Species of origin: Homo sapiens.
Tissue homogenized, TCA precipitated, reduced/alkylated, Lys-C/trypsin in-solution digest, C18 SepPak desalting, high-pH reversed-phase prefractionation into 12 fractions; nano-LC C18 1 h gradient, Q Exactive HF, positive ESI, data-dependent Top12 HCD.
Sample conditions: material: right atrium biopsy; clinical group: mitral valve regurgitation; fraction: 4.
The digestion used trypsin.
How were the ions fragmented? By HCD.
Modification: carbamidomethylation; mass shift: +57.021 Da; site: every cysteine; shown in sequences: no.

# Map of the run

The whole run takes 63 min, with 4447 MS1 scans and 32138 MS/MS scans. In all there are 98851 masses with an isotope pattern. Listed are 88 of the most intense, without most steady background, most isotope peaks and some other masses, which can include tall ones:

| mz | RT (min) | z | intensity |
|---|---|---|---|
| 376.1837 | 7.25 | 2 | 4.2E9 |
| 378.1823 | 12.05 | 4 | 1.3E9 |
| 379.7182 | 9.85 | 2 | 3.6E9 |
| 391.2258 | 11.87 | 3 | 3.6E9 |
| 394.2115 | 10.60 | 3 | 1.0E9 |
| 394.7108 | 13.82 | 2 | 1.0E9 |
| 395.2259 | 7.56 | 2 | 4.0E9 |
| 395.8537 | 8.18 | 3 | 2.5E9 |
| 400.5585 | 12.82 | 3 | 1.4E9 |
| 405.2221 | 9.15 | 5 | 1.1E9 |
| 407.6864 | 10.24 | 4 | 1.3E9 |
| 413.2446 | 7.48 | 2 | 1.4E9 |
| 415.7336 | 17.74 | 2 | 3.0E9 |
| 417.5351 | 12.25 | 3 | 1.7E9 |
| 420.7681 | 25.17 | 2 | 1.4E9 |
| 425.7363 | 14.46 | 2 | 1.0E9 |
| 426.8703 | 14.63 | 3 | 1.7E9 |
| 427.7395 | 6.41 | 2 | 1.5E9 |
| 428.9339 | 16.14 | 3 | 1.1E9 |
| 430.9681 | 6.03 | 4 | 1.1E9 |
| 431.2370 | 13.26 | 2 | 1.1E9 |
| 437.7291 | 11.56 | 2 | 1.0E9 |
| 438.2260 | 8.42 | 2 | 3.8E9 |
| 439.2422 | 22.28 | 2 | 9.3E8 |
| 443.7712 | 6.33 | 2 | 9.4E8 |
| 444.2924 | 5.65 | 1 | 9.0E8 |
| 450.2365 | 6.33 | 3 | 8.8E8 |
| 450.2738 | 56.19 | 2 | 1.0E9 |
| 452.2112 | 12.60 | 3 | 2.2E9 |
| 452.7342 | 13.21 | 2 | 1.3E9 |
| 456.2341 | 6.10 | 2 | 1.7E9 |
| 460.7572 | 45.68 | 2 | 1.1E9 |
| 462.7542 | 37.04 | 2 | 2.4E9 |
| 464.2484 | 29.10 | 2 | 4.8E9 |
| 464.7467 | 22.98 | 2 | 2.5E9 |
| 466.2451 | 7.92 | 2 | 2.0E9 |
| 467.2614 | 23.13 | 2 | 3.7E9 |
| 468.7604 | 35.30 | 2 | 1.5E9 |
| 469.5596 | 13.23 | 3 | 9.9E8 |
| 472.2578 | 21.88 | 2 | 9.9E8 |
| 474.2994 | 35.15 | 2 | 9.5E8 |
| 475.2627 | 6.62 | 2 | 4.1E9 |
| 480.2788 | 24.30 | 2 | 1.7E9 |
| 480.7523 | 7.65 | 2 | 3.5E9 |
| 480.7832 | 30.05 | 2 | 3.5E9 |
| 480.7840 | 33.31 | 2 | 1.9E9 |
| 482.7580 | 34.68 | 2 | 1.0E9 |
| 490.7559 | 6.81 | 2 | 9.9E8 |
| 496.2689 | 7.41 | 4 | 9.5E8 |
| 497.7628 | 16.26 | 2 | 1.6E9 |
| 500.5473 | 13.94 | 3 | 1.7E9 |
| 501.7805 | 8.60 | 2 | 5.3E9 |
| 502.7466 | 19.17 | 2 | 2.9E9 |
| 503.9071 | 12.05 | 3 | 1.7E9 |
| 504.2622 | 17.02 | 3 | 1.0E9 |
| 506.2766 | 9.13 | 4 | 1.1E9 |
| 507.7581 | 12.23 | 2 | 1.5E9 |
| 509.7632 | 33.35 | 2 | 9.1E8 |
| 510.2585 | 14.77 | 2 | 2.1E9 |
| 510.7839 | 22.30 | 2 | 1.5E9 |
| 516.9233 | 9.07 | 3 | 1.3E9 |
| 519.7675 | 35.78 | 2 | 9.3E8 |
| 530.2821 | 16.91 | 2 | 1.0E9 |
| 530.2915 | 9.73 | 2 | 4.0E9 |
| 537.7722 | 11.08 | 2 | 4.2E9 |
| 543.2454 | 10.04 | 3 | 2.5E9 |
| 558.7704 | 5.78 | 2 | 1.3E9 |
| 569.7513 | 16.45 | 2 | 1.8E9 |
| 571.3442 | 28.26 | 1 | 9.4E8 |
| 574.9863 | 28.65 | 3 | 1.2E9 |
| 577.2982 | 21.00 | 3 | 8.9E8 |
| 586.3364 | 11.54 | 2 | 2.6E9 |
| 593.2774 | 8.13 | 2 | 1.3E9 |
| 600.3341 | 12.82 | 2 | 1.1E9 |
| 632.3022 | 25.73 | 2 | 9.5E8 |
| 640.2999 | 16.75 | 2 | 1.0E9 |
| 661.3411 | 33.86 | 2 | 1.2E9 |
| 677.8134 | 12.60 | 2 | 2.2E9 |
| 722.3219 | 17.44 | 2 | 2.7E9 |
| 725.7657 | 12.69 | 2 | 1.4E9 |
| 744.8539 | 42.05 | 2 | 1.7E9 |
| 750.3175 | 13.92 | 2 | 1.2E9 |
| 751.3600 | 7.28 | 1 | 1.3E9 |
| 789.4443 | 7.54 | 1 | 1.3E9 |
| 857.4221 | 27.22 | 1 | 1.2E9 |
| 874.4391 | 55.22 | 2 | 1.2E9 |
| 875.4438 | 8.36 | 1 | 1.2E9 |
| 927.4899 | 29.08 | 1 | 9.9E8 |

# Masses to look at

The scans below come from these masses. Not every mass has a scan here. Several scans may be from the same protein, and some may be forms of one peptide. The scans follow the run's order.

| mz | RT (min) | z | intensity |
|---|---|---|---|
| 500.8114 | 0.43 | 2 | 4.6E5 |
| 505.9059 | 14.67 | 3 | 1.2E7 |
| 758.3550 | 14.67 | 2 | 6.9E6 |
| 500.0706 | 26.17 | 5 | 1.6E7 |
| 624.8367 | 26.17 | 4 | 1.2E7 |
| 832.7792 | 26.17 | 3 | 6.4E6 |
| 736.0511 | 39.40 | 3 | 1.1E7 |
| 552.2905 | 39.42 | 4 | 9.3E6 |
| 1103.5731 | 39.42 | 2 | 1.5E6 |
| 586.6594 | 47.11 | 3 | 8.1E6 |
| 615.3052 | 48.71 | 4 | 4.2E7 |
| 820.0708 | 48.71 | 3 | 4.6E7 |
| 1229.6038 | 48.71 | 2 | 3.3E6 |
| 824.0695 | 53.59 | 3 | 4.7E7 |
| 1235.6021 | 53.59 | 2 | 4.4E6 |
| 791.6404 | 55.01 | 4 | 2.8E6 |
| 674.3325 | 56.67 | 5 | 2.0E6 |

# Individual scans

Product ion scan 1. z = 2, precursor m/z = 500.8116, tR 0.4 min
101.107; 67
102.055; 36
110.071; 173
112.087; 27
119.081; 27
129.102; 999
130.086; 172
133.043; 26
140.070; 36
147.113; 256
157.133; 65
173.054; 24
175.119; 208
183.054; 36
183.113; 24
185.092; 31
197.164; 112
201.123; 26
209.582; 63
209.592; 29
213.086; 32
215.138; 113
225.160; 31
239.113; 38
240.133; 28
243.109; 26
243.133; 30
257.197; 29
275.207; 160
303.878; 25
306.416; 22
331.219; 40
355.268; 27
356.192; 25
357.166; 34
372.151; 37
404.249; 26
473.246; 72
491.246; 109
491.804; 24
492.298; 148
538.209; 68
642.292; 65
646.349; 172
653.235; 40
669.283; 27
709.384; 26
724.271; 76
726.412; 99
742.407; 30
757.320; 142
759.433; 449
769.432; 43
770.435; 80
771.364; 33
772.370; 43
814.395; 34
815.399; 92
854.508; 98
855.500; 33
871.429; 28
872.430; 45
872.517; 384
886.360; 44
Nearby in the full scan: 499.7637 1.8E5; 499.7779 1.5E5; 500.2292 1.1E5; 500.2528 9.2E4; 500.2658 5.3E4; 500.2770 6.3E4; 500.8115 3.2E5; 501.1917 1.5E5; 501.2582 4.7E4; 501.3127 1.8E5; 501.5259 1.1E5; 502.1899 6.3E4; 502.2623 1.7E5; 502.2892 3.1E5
Candidate peptides:
- KLINQEKK (near certain, 98%)
From: ATP-dependent DNA/RNA helicase DHX36 (DHX36, Q9H2U1)
Annotation:
101.107; 67 "a1+"
102.055; 36 "immonium E"
110.071; 173 "?"
112.087; 27 "?"
119.081; 27 "?"
129.102; 999 "y1-H2O+"
130.086; 172 "y1-NH3+"
133.043; 26 "?"
140.070; 36 "?"
147.113; 256 "y1+"
157.133; 65 "?"
173.054; 24 "?"
175.119; 208 "?"
183.054; 36 "?"
183.113; 24 "?"
185.092; 31 "?"
197.164; 112 "?"
201.123; 26 "?"
209.582; 63 "?"
209.592; 29 "?"
213.086; 32 "?"
215.138; 113 "?"
225.160; 31 "b2-NH3+"
239.113; 38 "?"
240.133; 28 "?"
243.109; 26 "?"
243.133; 30 "?"
257.197; 29 "y2-H2O+"
275.207; 160 "y2+"
303.878; 25 "?"
306.416; 22 "?"
331.219; 40 "?"
355.268; 27 "b3+"
356.192; 25 "internal INQ"
357.166; 34 "?"
372.151; 37 "internal NQE"
404.249; 26 "y3+"
473.246; 72 "?"
491.246; 109 "?"
491.804; 24 "p-H2O++"
492.298; 148 "p-NH3++"
538.209; 68 "?"
642.292; 65 "?"
646.349; 172 "y5+"
653.235; 40 "?"
669.283; 27 "?"
709.384; 26 "b6-NH3+"
724.271; 76 "?"
726.412; 99 "b6+"
742.407; 30 "y6-NH3+"
757.320; 142 "?"
759.433; 449 "y6+"
769.432; 43 "?"
770.435; 80 "?"
771.364; 33 "?"
772.370; 43 "?"
814.395; 34 "?"
815.399; 92 "?"
854.508; 98 "b7+"
855.500; 33 "?"
871.429; 28 "?"
872.430; 45 "?"
872.517; 384 "y7+"
886.360; 44 "?"

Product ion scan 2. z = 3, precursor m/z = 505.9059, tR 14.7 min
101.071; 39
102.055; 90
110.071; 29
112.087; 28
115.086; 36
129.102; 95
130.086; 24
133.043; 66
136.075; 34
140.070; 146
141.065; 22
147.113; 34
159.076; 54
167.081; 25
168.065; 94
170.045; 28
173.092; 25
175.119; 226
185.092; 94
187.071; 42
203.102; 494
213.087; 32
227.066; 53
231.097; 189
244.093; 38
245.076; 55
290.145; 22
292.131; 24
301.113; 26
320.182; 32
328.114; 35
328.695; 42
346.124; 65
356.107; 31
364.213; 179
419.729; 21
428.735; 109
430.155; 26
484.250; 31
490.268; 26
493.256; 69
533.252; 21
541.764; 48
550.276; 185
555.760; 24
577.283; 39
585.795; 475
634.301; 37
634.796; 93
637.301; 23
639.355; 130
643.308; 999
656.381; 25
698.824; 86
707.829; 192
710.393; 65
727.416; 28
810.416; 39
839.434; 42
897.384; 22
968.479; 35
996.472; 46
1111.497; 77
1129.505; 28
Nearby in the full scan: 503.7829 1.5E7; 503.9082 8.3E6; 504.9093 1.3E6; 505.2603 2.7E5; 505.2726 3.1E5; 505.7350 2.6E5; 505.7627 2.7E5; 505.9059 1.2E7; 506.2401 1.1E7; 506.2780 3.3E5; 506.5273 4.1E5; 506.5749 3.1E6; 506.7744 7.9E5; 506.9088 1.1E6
Candidate peptides:
- TEDANEEAPLRDR (near certain, 99%)
From: Sarcalumenin (SRL, Q86TD4)
Annotation:
101.071; 39 "?"
102.055; 90 "immonium E"
110.071; 29 "?"
112.087; 28 "immonium R-NH3"
115.086; 36 "?"
129.102; 95 "?"
130.086; 24 "?"
133.043; 66 "?"
136.075; 34 "?"
140.070; 146 "?"
141.065; 22 "?"
147.113; 34 "?"
159.076; 54 "internal DA-CO"
167.081; 25 "?"
168.065; 94 "?"
170.045; 28 "?"
173.092; 25 "?"
175.119; 226 "y1+"
185.092; 94 "?"
187.071; 42 "internal DA"
203.102; 494 "a2+"
213.087; 32 "b2-H2O+"
227.066; 53 "internal ED-H2O"
231.097; 189 "b2+"
244.093; 38 "internal NE"
245.076; 55 "internal ED"
290.145; 22 "y2+"
292.131; 24 "?"
301.113; 26 "internal DAN"
320.182; 32 "y5-NH3++"
328.114; 35 "b3-H2O+"
328.695; 42 "y5++"
346.124; 65 "b3+"
356.107; 31 "?"
364.213; 179 "y6++"
419.729; 21 "y7-H2O++"
428.735; 109 "y7++"
430.155; 26 "internal EDAN"
484.250; 31 "y8-H2O++"
490.268; 26 "?"
493.256; 69 "y8++"
533.252; 21 "?"
541.764; 48 "y9-NH3++"
550.276; 185 "y9++"
555.760; 24 "?"
577.283; 39 "y10-NH3++"
585.795; 475 "y10++"
634.301; 37 "y11-H2O++"
634.796; 93 "y11-NH3++"
637.301; 23 "?"
639.355; 130 "y5-NH3+"
643.308; 999 "y11++"
656.381; 25 "y5+"
698.824; 86 "y12-H2O++"
707.829; 192 "y12++"
710.393; 65 "y6-NH3+"
727.416; 28 "y6+"
810.416; 39 "?"
839.434; 42 "y7-NH3+"
897.384; 22 "?"
968.479; 35 "y8-NH3+"
996.472; 46 "?"
1111.497; 77 "?"
1129.505; 28 "?"

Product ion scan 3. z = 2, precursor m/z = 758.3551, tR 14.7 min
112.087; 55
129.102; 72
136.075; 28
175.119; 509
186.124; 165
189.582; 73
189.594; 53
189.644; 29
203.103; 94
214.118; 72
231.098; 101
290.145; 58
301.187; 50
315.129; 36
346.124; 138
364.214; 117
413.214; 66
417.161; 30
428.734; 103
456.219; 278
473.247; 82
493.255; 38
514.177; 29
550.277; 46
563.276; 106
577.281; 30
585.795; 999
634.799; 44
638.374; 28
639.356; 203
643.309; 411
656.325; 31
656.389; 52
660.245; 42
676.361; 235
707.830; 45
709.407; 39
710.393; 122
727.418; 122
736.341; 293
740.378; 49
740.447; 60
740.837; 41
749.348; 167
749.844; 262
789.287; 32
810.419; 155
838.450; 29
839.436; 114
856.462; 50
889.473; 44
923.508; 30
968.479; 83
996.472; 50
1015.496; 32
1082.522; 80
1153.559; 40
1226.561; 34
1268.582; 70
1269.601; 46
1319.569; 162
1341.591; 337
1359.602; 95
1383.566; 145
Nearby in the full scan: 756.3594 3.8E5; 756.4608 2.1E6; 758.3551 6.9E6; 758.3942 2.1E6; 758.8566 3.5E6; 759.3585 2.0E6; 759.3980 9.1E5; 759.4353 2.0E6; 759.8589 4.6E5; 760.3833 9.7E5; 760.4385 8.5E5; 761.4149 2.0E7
The same neutral mass as scan 2, in a different charge state and at about the same time. Recurring here: scan 2's y6+, y6++, y7++, y8++, y9++, y10++, y11++ and y12++.
Candidate peptides:
- TEDANEEAPLRDR (near certain, 99%)
From: Sarcalumenin (SRL, Q86TD4)
Annotation:
112.087; 55 "immonium R-NH3"
129.102; 72 "?"
136.075; 28 "?"
175.119; 509 "y1+"
186.124; 165 "?"
189.582; 73 "?"
189.594; 53 "?"
189.644; 29 "?"
203.103; 94 "a2+"
214.118; 72 "?"
231.098; 101 "b2+"
290.145; 58 "y2+"
301.187; 50 "?"
315.129; 36 "internal ANE"
346.124; 138 "b3+"
364.214; 117 "y6++"
413.214; 66 "?"
417.161; 30 "b4+"
428.734; 103 "y7++"
456.219; 278 "?"
473.247; 82 "?"
493.255; 38 "y8++"
514.177; 29 "b5-NH3+"
550.277; 46 "y9++"
563.276; 106 "?"
577.281; 30 "y10-NH3++"
585.795; 999 "y10++"
634.799; 44 "y11-NH3++"
638.374; 28 "y5-H2O+"
639.356; 203 "y5-NH3+"
643.309; 411 "y11++"
656.325; 31 "?"
656.389; 52 "y5+"
660.245; 42 "b6+"
676.361; 235 "?"
707.830; 45 "y12++"
709.407; 39 "y6-H2O+"
710.393; 122 "y6-NH3+"
727.418; 122 "y6+"
736.341; 293 "?"
740.378; 49 "?"
740.447; 60 "?"
740.837; 41 "?"
749.348; 167 "p-H2O++"
749.844; 262 "p-NH3++"
789.287; 32 "b7+"
810.419; 155 "?"
838.450; 29 "y7-H2O+"
839.436; 114 "y7-NH3+"
856.462; 50 "y7+"
889.473; 44 "?"
923.508; 30 "?"
968.479; 83 "y8-NH3+"
996.472; 50 "?"
1015.496; 32 "?"
1082.522; 80 "y9-NH3+"
1153.559; 40 "y10-NH3+"
1226.561; 34 "b11+"
1268.582; 70 "y11-NH3+"
1269.601; 46 "?"
1319.569; 162 "?"
1341.591; 337 "b12+"
1359.602; 95 "?"
1383.566; 145 "?"

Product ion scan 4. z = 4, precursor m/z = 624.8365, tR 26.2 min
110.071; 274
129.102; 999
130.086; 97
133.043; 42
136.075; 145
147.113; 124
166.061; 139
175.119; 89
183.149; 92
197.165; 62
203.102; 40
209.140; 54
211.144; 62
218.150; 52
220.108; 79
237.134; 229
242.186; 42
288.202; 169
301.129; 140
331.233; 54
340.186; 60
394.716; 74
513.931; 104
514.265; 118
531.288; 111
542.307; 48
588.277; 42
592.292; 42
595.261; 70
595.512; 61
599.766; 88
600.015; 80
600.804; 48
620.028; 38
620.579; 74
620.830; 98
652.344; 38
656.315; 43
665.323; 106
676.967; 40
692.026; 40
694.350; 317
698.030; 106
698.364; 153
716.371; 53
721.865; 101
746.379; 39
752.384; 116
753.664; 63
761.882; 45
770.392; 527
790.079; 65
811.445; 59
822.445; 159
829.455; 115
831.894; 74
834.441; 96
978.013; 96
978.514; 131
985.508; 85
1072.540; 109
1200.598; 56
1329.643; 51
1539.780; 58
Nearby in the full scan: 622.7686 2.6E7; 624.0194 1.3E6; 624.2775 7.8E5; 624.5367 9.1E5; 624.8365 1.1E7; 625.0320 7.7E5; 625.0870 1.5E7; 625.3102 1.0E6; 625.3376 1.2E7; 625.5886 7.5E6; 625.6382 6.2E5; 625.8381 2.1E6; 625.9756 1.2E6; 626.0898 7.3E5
Candidate peptides:
- KIYHSSIKPLEQSYKYNELR (near certain, 99%)
From: Sarcalumenin (SRL, Q86TD4)
Annotation:
110.071; 274 "immonium H"
129.102; 999 "?"
130.086; 97 "?"
133.043; 42 "?"
136.075; 145 "immonium Y"
147.113; 124 "?"
166.061; 139 "?"
175.119; 89 "y1+"
183.149; 92 "internal PL-CO"
197.165; 62 "?"
203.102; 40 "?"
209.140; 54 "?"
211.144; 62 "internal PL"
218.150; 52 "?"
220.108; 79 "?"
237.134; 229 "?"
242.186; 42 "b2+"
288.202; 169 "y2+"
301.129; 140 "internal YH"
331.233; 54 "?"
340.186; 60 "internal PLE"
394.716; 74 "?"
513.931; 104 "y12+++"
514.265; 118 "y4-NH3+"
531.288; 111 "y4+"
542.307; 48 "b4+"
588.277; 42 "?"
592.292; 42 "y9-NH3++"
595.261; 70 "?"
595.512; 61 "?"
599.766; 88 "?"
600.015; 80 "?"
600.804; 48 "y9++"
620.028; 38 "?"
620.579; 74 "p-NH3++++"
620.830; 98 "p-NH3++++ isotope"
652.344; 38 "y16+++"
656.315; 43 "y10-H2O++"
665.323; 106 "y10++"
676.967; 40 "?"
692.026; 40 "?"
694.350; 317 "y5+"
698.030; 106 "y17+++"
698.364; 153 "b6-H2O+"
716.371; 53 "b6+"
721.865; 101 "y11++"
746.379; 39 "?"
752.384; 116 "y18+++"
753.664; 63 "?"
761.882; 45 "y12-NH3++"
770.392; 527 "y12++"
790.079; 65 "y19+++"
811.445; 59 "b7-H2O+"
822.445; 159 "y6+"
829.455; 115 "b7+"
831.894; 74 "?"
834.441; 96 "y13++"
978.013; 96 "y16++"
978.514; 131 "y16++ isotope"
985.508; 85 "y7+"
1072.540; 109 "y8+"
1200.598; 56 "y9+"
1329.643; 51 "y10+"
1539.780; 58 "y12+"

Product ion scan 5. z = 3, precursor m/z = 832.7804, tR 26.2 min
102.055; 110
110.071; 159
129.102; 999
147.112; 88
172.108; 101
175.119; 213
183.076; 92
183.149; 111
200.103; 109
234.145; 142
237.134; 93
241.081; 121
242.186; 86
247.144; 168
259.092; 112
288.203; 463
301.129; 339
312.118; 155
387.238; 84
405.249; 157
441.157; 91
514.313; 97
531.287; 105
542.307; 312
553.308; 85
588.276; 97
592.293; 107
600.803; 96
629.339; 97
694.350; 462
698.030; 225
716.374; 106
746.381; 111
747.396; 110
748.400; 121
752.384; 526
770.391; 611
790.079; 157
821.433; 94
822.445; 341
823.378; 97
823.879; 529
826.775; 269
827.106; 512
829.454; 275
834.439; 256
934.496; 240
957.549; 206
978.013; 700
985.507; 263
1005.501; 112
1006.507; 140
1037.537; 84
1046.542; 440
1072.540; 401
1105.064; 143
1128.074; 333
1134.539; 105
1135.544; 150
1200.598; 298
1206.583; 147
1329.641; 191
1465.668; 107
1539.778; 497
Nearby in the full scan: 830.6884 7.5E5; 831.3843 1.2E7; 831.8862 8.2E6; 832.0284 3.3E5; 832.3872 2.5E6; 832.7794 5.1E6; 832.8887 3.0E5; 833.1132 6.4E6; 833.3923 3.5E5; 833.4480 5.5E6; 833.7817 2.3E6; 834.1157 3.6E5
Same neutral mass as scan 4, at another charge and at about the same time. Recurring here: that scan's y10+, y12+, y12++, y13++, y16++, y17+++, y18+++ and y19+++.
Candidate peptides:
- KIYHSSIKPLEQSYKYNELR (near certain, 99%)
From: Sarcalumenin (SRL, Q86TD4)
Annotation:
102.055; 110 "immonium E"
110.071; 159 "immonium H"
129.102; 999 "?"
147.112; 88 "?"
172.108; 101 "?"
175.119; 213 "y1+"
183.076; 92 "?"
183.149; 111 "?"
200.103; 109 "?"
234.145; 142 "?"
237.134; 93 "?"
241.081; 121 "?"
242.186; 86 "b2+"
247.144; 168 "?"
259.092; 112 "?"
288.203; 463 "y2+"
301.129; 339 "internal YH"
312.118; 155 "?"
387.238; 84 "b3-H2O+"
405.249; 157 "b3+"
441.157; 91 "?"
514.313; 97 "a4+"
531.287; 105 "y4+"
542.307; 312 "b4+"
553.308; 85 "?"
588.276; 97 "?"
592.293; 107 "y9-NH3++"
600.803; 96 "y9++"
629.339; 97 "b5+"
694.350; 462 "y5+"
698.030; 225 "y17+++"
716.374; 106 "b6+"
746.381; 111 "?"
747.396; 110 "?"
748.400; 121 "?"
752.384; 526 "y18+++"
770.391; 611 "y12++"
790.079; 157 "y19+++"
821.433; 94 "?"
822.445; 341 "y6+"
823.378; 97 "?"
823.879; 529 "?"
826.775; 269 "p-H2O+++"
827.106; 512 "p-NH3+++"
829.454; 275 "b7+"
834.439; 256 "y13++"
934.496; 240 "y15++"
957.549; 206 "b8+"
978.013; 700 "y16++"
985.507; 263 "y7+"
1005.501; 112 "?"
1006.507; 140 "?"
1037.537; 84 "y17-H2O++"
1046.542; 440 "y17++"
1072.540; 401 "y8+"
1105.064; 143 "b18++"
1128.074; 333 "y18++"
1134.539; 105 "?"
1135.544; 150 "?"
1200.598; 298 "y9+"
1206.583; 147 "?"
1329.641; 191 "y10+"
1465.668; 107 "?"
1539.778; 497 "y12+"

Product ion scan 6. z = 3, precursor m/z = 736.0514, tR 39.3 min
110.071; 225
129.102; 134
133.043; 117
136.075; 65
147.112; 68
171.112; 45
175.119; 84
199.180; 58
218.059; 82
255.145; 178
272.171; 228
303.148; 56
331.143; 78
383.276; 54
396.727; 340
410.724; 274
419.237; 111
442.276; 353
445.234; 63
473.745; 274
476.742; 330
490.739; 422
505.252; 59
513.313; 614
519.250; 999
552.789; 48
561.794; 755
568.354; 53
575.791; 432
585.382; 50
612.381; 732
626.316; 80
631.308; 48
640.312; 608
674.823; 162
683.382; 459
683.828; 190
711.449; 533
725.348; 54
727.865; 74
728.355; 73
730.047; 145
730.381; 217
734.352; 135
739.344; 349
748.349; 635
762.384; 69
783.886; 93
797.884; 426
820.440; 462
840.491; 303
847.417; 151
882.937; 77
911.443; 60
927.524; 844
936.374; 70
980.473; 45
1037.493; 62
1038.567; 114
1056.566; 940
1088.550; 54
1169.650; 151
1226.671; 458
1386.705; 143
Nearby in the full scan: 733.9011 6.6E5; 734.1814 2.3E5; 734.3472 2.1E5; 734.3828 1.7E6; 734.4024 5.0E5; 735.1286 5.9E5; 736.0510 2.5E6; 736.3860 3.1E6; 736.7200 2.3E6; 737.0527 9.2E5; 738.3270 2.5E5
Candidate peptides:
- ILRGQDHCGIESEVVAGIPR (near certain, 99%)
From: Cathepsin B (CTSB, P07858)
Annotation:
110.071; 225 "immonium H"
129.102; 134 "?"
133.043; 117 "immonium C(cam)"
136.075; 65 "?"
147.112; 68 "?"
171.112; 45 "internal GI"
175.119; 84 "y1+"
199.180; 58 "a2+"
218.059; 82 "internal CG"
255.145; 178 "y2-NH3+"
272.171; 228 "y2+"
303.148; 56 "?"
331.143; 78 "internal CGI"
383.276; 54 "b3+"
396.727; 340 "?"
410.724; 274 "b7++"
419.237; 111 "?"
442.276; 353 "y4+"
445.234; 63 "?"
473.745; 274 "?"
476.742; 330 "?"
490.739; 422 "b8++"
505.252; 59 "?"
513.313; 614 "y5+"
519.250; 999 "b9++"
552.789; 48 "?"
561.794; 755 "?"
568.354; 53 "b5+"
575.791; 432 "b10++"
585.382; 50 "?"
612.381; 732 "y6+"
626.316; 80 "?"
631.308; 48 "b11-H2O++"
640.312; 608 "b11++"
674.823; 162 "b12-H2O++"
683.382; 459 "b6+"
683.828; 190 "b12++"
711.449; 533 "y7+"
725.348; 54 "?"
727.865; 74 "?"
728.355; 73 "?"
730.047; 145 "p-H2O+++"
730.381; 217 "p-H2O+++ isotope"
734.352; 135 "?"
739.344; 349 "b13-H2O++"
748.349; 635 "b13++"
762.384; 69 "y14++"
783.886; 93 "?"
797.884; 426 "b14++"
820.440; 462 "b7+"
840.491; 303 "y8+"
847.417; 151 "b15++"
882.937; 77 "b16++"
911.443; 60 "b17++"
927.524; 844 "y9+"
936.374; 70 "?"
980.473; 45 "b8+"
1037.493; 62 "b9+"
1038.567; 114 "?"
1056.566; 940 "y10+"
1088.550; 54 "?"
1169.650; 151 "y11+"
1226.671; 458 "y12+"
1386.705; 143 "y13+"

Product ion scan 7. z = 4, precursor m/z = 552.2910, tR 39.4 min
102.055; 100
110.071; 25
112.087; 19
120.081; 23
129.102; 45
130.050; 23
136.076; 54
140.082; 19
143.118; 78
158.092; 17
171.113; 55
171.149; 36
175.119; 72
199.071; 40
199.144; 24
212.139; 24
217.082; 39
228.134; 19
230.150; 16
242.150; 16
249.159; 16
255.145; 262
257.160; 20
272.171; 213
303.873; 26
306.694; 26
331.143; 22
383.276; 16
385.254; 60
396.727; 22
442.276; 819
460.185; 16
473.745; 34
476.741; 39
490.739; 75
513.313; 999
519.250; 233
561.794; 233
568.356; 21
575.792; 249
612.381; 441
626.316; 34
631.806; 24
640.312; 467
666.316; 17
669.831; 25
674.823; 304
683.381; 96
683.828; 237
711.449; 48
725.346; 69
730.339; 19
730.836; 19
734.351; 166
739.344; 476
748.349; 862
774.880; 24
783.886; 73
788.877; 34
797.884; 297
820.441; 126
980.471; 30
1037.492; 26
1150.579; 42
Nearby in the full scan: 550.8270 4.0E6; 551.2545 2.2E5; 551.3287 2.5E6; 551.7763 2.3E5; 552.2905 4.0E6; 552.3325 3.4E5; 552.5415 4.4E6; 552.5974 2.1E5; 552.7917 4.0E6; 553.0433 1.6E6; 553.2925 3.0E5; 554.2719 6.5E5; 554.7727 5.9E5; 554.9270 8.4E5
Same neutral mass as scan 6, at another charge and at about the same time. Shared peaks include scan 6's b13++, b14++, y1+, y2+, y4+, y5+, y6+ and y7+.
Candidate peptides:
- ILRGQDHCGIESEVVAGIPR (near certain, 99%)
From: Cathepsin B (CTSB, P07858)
Annotation:
102.055; 100 "immonium E"
110.071; 25 "immonium H"
112.087; 19 "immonium R-NH3"
120.081; 23 "?"
129.102; 45 "?"
130.050; 23 "?"
136.076; 54 "?"
140.082; 19 "?"
143.118; 78 "internal GI-CO"
158.092; 17 "y1-NH3+"
171.113; 55 "internal GI"
171.149; 36 "internal VV-CO"
175.119; 72 "y1+"
199.071; 40 "internal ES-H2O"
199.144; 24 "internal VV"
212.139; 24 "b4-NH3++"
217.082; 39 "internal ES"
228.134; 19 "internal VAG"
230.150; 16 "?"
242.150; 16 "internal AGI"
249.159; 16 "?"
255.145; 262 "y2-NH3+"
257.160; 20 "y5++"
272.171; 213 "y2+"
303.873; 26 "?"
306.694; 26 "y6++"
331.143; 22 "internal CGI"
383.276; 16 "b3+"
385.254; 60 "y3+"
396.727; 22 "?"
442.276; 819 "y4+"
460.185; 16 "internal CGIE"
473.745; 34 "?"
476.741; 39 "?"
490.739; 75 "b8++"
513.313; 999 "y5+"
519.250; 233 "b9++"
561.794; 233 "?"
568.356; 21 "b5+"
575.792; 249 "b10++"
612.381; 441 "y6+"
626.316; 34 "?"
631.806; 24 "b11-NH3++"
640.312; 467 "b11++"
666.316; 17 "?"
669.831; 25 "?"
674.823; 304 "b12-H2O++"
683.381; 96 "b6+"
683.828; 237 "b12++"
711.449; 48 "y7+"
725.346; 69 "?"
730.339; 19 "?"
730.836; 19 "?"
734.351; 166 "?"
739.344; 476 "b13-H2O++"
748.349; 862 "b13++"
774.880; 24 "?"
783.886; 73 "?"
788.877; 34 "b14-H2O++"
797.884; 297 "b14++"
820.441; 126 "b7+"
980.471; 30 "b8+"
1037.492; 26 "b9+"
1150.579; 42 "b10+"

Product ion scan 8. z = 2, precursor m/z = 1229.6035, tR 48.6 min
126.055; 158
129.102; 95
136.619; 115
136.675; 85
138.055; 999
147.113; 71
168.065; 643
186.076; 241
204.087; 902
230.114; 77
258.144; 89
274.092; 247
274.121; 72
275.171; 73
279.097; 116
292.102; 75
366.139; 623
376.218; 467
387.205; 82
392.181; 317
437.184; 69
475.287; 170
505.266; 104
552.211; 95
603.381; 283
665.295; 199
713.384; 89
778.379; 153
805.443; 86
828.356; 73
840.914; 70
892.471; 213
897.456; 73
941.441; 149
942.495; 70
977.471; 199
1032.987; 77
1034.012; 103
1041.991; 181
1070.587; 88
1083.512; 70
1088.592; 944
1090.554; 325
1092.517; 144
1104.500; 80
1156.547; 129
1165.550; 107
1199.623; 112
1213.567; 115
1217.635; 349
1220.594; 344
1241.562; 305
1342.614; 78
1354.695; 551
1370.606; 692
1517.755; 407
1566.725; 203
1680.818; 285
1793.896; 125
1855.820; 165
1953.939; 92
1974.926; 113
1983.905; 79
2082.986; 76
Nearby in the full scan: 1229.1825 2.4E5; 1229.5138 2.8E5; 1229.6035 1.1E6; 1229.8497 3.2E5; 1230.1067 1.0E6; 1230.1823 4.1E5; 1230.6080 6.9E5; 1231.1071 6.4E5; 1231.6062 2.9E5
Candidate peptides:
- YDLLCLYYHEPVSSDKVTQK (near certain, 99%)
From: Calsequestrin-2 (CASQ2, O14958)
Annotation:
126.055; 158 "?"
129.102; 95 "y1-H2O+"
136.619; 115 "?"
136.675; 85 "?"
138.055; 999 "?"
147.113; 71 "y1+"
168.065; 643 "?"
186.076; 241 "?"
204.087; 902 "?"
230.114; 77 "internal TQ"
258.144; 89 "y2-NH3+"
274.092; 247 "?"
274.121; 72 "internal LC"
275.171; 73 "y2+"
279.097; 116 "b2+"
292.102; 75 "?"
366.139; 623 "?"
376.218; 467 "y3+"
387.205; 82 "internal LLC"
392.181; 317 "b3+"
437.184; 69 "internal CLY"
475.287; 170 "y4+"
505.266; 104 "b4+"
552.211; 95 "?"
603.381; 283 "y5+"
665.295; 199 "b5+"
713.384; 89 "?"
778.379; 153 "b6+"
805.443; 86 "y7+"
828.356; 73 "?"
840.914; 70 "y14++"
892.471; 213 "y8+"
897.456; 73 "y15++"
941.441; 149 "b7+"
942.495; 70 "?"
977.471; 199 "y16++"
1032.987; 77 "b17-H2O++"
1034.012; 103 "y17++"
1041.991; 181 "b17++"
1070.587; 88 "y10-H2O+"
1083.512; 70 "b18-H2O++"
1088.592; 944 "y10+"
1090.554; 325 "y18++"
1092.517; 144 "b18++"
1104.500; 80 "b8+"
1156.547; 129 "b19++"
1165.550; 107 "?"
1199.623; 112 "y11-H2O+"
1213.567; 115 "a9+"
1217.635; 349 "y11+"
1220.594; 344 "p-H2O++"
1241.562; 305 "b9+"
1342.614; 78 "a10+"
1354.695; 551 "y12+"
1370.606; 692 "b10+"
1517.755; 407 "y13+"
1566.725; 203 "b12+"
1680.818; 285 "y14+"
1793.896; 125 "y15+"
1855.820; 165 "b15+"
1953.939; 92 "y16+"
1974.926; 113 "?"
1983.905; 79 "b16+"
2082.986; 76 "b17+"

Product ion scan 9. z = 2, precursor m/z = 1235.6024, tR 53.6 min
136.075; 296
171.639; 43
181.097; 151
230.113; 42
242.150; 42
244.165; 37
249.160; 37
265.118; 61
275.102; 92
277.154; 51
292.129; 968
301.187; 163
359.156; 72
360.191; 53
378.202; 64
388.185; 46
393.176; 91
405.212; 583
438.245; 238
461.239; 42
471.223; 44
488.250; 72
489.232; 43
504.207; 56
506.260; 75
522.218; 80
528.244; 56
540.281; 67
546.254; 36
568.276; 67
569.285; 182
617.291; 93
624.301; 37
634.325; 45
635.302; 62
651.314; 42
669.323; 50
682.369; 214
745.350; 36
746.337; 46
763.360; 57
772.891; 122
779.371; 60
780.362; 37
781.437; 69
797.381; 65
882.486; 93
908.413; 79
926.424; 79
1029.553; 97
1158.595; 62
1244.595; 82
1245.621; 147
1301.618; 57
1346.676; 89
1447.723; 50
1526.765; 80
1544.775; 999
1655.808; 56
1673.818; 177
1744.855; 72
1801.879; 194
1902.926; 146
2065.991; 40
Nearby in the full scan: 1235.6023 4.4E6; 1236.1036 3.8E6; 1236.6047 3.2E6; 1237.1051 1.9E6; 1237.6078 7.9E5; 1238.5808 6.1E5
Candidate peptides:
- YQLYTGAEPTTSEFTVLMHGPK (near certain, 99%)
From: Sarcalumenin (SRL, Q86TD4)
Annotation:
136.075; 296 "immonium Y"
171.639; 43 "?"
181.097; 151 "?"
230.113; 42 "internal TGA"
242.150; 42 "internal QL"
244.165; 37 "y2+"
249.160; 37 "internal LY-CO"
265.118; 61 "internal YT"
275.102; 92 "b2-NH3+"
277.154; 51 "internal LY"
292.129; 968 "b2+"
301.187; 163 "y3+"
359.156; 72 "internal TGAE"
360.191; 53 "internal LYT-H2O"
378.202; 64 "internal LYT"
388.185; 46 "b3-NH3+"
393.176; 91 "internal YTGA"
405.212; 583 "b3+"
438.245; 238 "y4+"
461.239; 42 "?"
471.223; 44 "?"
488.250; 72 "?"
489.232; 43 "?"
504.207; 56 "?"
506.260; 75 "internal QLYT"
522.218; 80 "?"
528.244; 56 "?"
540.281; 67 "a4+"
546.254; 36 "?"
568.276; 67 "b4+"
569.285; 182 "y5+"
617.291; 93 "?"
624.301; 37 "?"
634.325; 45 "?"
635.302; 62 "?"
651.314; 42 "b5-H2O+"
669.323; 50 "b5+"
682.369; 214 "y6+"
745.350; 36 "?"
746.337; 46 "?"
763.360; 57 "?"
772.891; 122 "y14++"
779.371; 60 "b7-H2O+"
780.362; 37 "b7-NH3+"
781.437; 69 "y7+"
797.381; 65 "b7+"
882.486; 93 "y8+"
908.413; 79 "b8-H2O+"
926.424; 79 "b8+"
1029.553; 97 "y9+"
1158.595; 62 "y10+"
1244.595; 82 "?"
1245.621; 147 "y11+"
1301.618; 57 "?"
1346.676; 89 "y12+"
1447.723; 50 "y13+"
1526.765; 80 "y14-H2O+"
1544.775; 999 "y14+"
1655.808; 56 "y15-H2O+"
1673.818; 177 "y15+"
1744.855; 72 "y16+"
1801.879; 194 "y17+"
1902.926; 146 "y18+"
2065.991; 40 "y19+"

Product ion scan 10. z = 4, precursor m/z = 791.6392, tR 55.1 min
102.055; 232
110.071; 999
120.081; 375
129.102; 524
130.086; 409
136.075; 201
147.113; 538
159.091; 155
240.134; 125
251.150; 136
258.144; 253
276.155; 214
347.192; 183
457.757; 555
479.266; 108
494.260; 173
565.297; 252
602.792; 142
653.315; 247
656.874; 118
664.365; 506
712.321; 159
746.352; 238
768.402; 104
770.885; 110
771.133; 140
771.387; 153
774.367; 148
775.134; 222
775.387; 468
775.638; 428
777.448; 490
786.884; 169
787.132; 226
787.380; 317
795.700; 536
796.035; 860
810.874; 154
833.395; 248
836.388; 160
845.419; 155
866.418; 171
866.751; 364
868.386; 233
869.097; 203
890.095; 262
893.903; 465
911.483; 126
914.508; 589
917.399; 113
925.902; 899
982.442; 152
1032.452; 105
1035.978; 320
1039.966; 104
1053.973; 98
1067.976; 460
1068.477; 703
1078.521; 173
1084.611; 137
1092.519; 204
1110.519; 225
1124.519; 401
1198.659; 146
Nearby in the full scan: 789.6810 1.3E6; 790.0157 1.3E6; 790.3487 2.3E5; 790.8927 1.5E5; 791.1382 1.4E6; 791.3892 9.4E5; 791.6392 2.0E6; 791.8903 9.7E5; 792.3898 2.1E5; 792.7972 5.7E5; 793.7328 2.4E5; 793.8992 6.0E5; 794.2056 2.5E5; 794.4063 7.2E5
Candidate peptides:
- RLRPEEM(ox)FETWEDDLNGIHIVAFAEK as its M+2 isotope (near certain, 98%)
From: Calsequestrin-2 (CASQ2, O14958)
Annotation:
102.055; 232 "immonium E"
110.071; 999 "immonium H"
120.081; 375 "immonium F"
129.102; 524 "y1-H2O+"
130.086; 409 "y1-NH3+"
136.075; 201 "?"
147.113; 538 "y1+"
159.091; 155 "immonium W"
240.134; 125 "?"
251.150; 136 "internal IH"
258.144; 253 "y2-H2O+"
276.155; 214 "y2+"
347.192; 183 "y3+"
457.757; 555 "y8++"
479.266; 108 "?"
494.260; 173 "y4+"
565.297; 252 "y5+"
602.792; 142 "b9++"
653.315; 247 "b10++"
656.874; 118 "?"
664.365; 506 "y6+"
712.321; 159 "b17+++"
746.352; 238 "b11++"
768.402; 104 "?"
770.885; 110 "?"
771.133; 140 "?"
771.387; 153 "?"
774.367; 148 "?"
775.134; 222 "p-CH4SO++++"
775.387; 468 "p-CH4SO++++ isotope"
775.638; 428 "p-CH4SO++++ 2nd isotope"
777.448; 490 "y7+"
786.884; 169 "p-NH3++++"
787.132; 226 "p-NH3++++ isotope"
787.380; 317 "p-NH3++++ 2nd isotope"
795.700; 536 "b19+++"
796.035; 860 "b19+++ isotope"
810.874; 154 "b12++"
833.395; 248 "b20+++"
836.388; 160 "?"
845.419; 155 "?"
866.418; 171 "b21+++"
866.751; 364 "b21+++ isotope"
868.386; 233 "b13++"
869.097; 203 "?"
890.095; 262 "b22+++"
893.903; 465 "?"
911.483; 126 "?"
914.508; 589 "y8+"
917.399; 113 "?"
925.902; 899 "b14++"
982.442; 152 "b15++"
1032.452; 105 "?"
1035.978; 320 "?"
1039.966; 104 "?"
1053.973; 98 "?"
1067.976; 460 "b17++"
1068.477; 703 "b17++ isotope"
1078.521; 173 "?"
1084.611; 137 "y10+"
1092.519; 204 "?"
1110.519; 225 "?"
1124.519; 401 "b18++"
1198.659; 146 "y11+"

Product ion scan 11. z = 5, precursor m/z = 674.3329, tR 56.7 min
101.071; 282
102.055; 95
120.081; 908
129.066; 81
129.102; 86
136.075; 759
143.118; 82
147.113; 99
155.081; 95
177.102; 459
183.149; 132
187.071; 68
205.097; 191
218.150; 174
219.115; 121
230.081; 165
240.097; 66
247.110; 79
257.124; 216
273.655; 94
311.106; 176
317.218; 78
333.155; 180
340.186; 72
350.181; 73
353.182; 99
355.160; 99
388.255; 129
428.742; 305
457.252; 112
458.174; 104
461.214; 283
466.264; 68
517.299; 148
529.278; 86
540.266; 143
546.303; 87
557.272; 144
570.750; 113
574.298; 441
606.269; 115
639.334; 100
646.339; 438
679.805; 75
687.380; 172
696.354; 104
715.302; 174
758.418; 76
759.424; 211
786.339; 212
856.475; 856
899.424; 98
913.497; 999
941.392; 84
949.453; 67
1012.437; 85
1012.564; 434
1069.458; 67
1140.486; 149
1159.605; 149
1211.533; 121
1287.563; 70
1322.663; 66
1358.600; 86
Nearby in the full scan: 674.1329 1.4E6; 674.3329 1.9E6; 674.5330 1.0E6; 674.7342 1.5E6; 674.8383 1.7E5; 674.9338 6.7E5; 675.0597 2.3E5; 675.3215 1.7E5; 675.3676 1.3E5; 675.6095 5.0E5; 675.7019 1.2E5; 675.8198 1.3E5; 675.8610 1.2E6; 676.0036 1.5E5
Candidate peptides: no confident match

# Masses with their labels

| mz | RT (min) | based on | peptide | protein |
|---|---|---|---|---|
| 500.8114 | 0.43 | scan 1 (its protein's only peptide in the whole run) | KLINQEKK | DHX36 (rests on one peptide) |
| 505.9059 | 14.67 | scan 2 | TEDANEEAPLRDR | SRL |
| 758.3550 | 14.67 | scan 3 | TEDANEEAPLRDR | SRL |
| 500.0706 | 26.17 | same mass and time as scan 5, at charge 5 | KIYHSSIKPLEQSYKYNELR | SRL |
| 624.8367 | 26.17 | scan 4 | KIYHSSIKPLEQSYKYNELR | SRL |
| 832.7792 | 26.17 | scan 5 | KIYHSSIKPLEQSYKYNELR | SRL |
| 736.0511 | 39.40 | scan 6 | ILRGQDHCGIESEVVAGIPR | CTSB |
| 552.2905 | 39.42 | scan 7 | ILRGQDHCGIESEVVAGIPR | CTSB |
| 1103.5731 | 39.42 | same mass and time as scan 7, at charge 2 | ILRGQDHCGIESEVVAGIPR | CTSB |
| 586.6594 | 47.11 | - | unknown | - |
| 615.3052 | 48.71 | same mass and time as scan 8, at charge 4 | YDLLCLYYHEPVSSDKVTQK | CASQ2 |
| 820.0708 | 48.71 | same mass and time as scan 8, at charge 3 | YDLLCLYYHEPVSSDKVTQK | CASQ2 |
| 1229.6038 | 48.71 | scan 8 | YDLLCLYYHEPVSSDKVTQK | CASQ2 |
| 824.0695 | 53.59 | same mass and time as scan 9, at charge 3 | YQLYTGAEPTTSEFTVLMHGPK | SRL |
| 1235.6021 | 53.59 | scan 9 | YQLYTGAEPTTSEFTVLMHGPK | SRL |
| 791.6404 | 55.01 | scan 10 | RLRPEEM(ox)FETWEDDLNGIHIVAFAEK as its M+2 isotope | CASQ2 |
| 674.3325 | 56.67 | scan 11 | unknown | - |

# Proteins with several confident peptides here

- Scans 2, 3, 4, 5 and 9: 3 peptides of Sarcalumenin (SRL, Q86TD4). These scans cover residues 23-35, 62-81 and 121-142 of its 473 residues.
- Scans 8 and 10: 2 peptides of Calsequestrin-2 (CASQ2, O14958). These scans cover residues 49-68 and 251-276 of its 399 residues.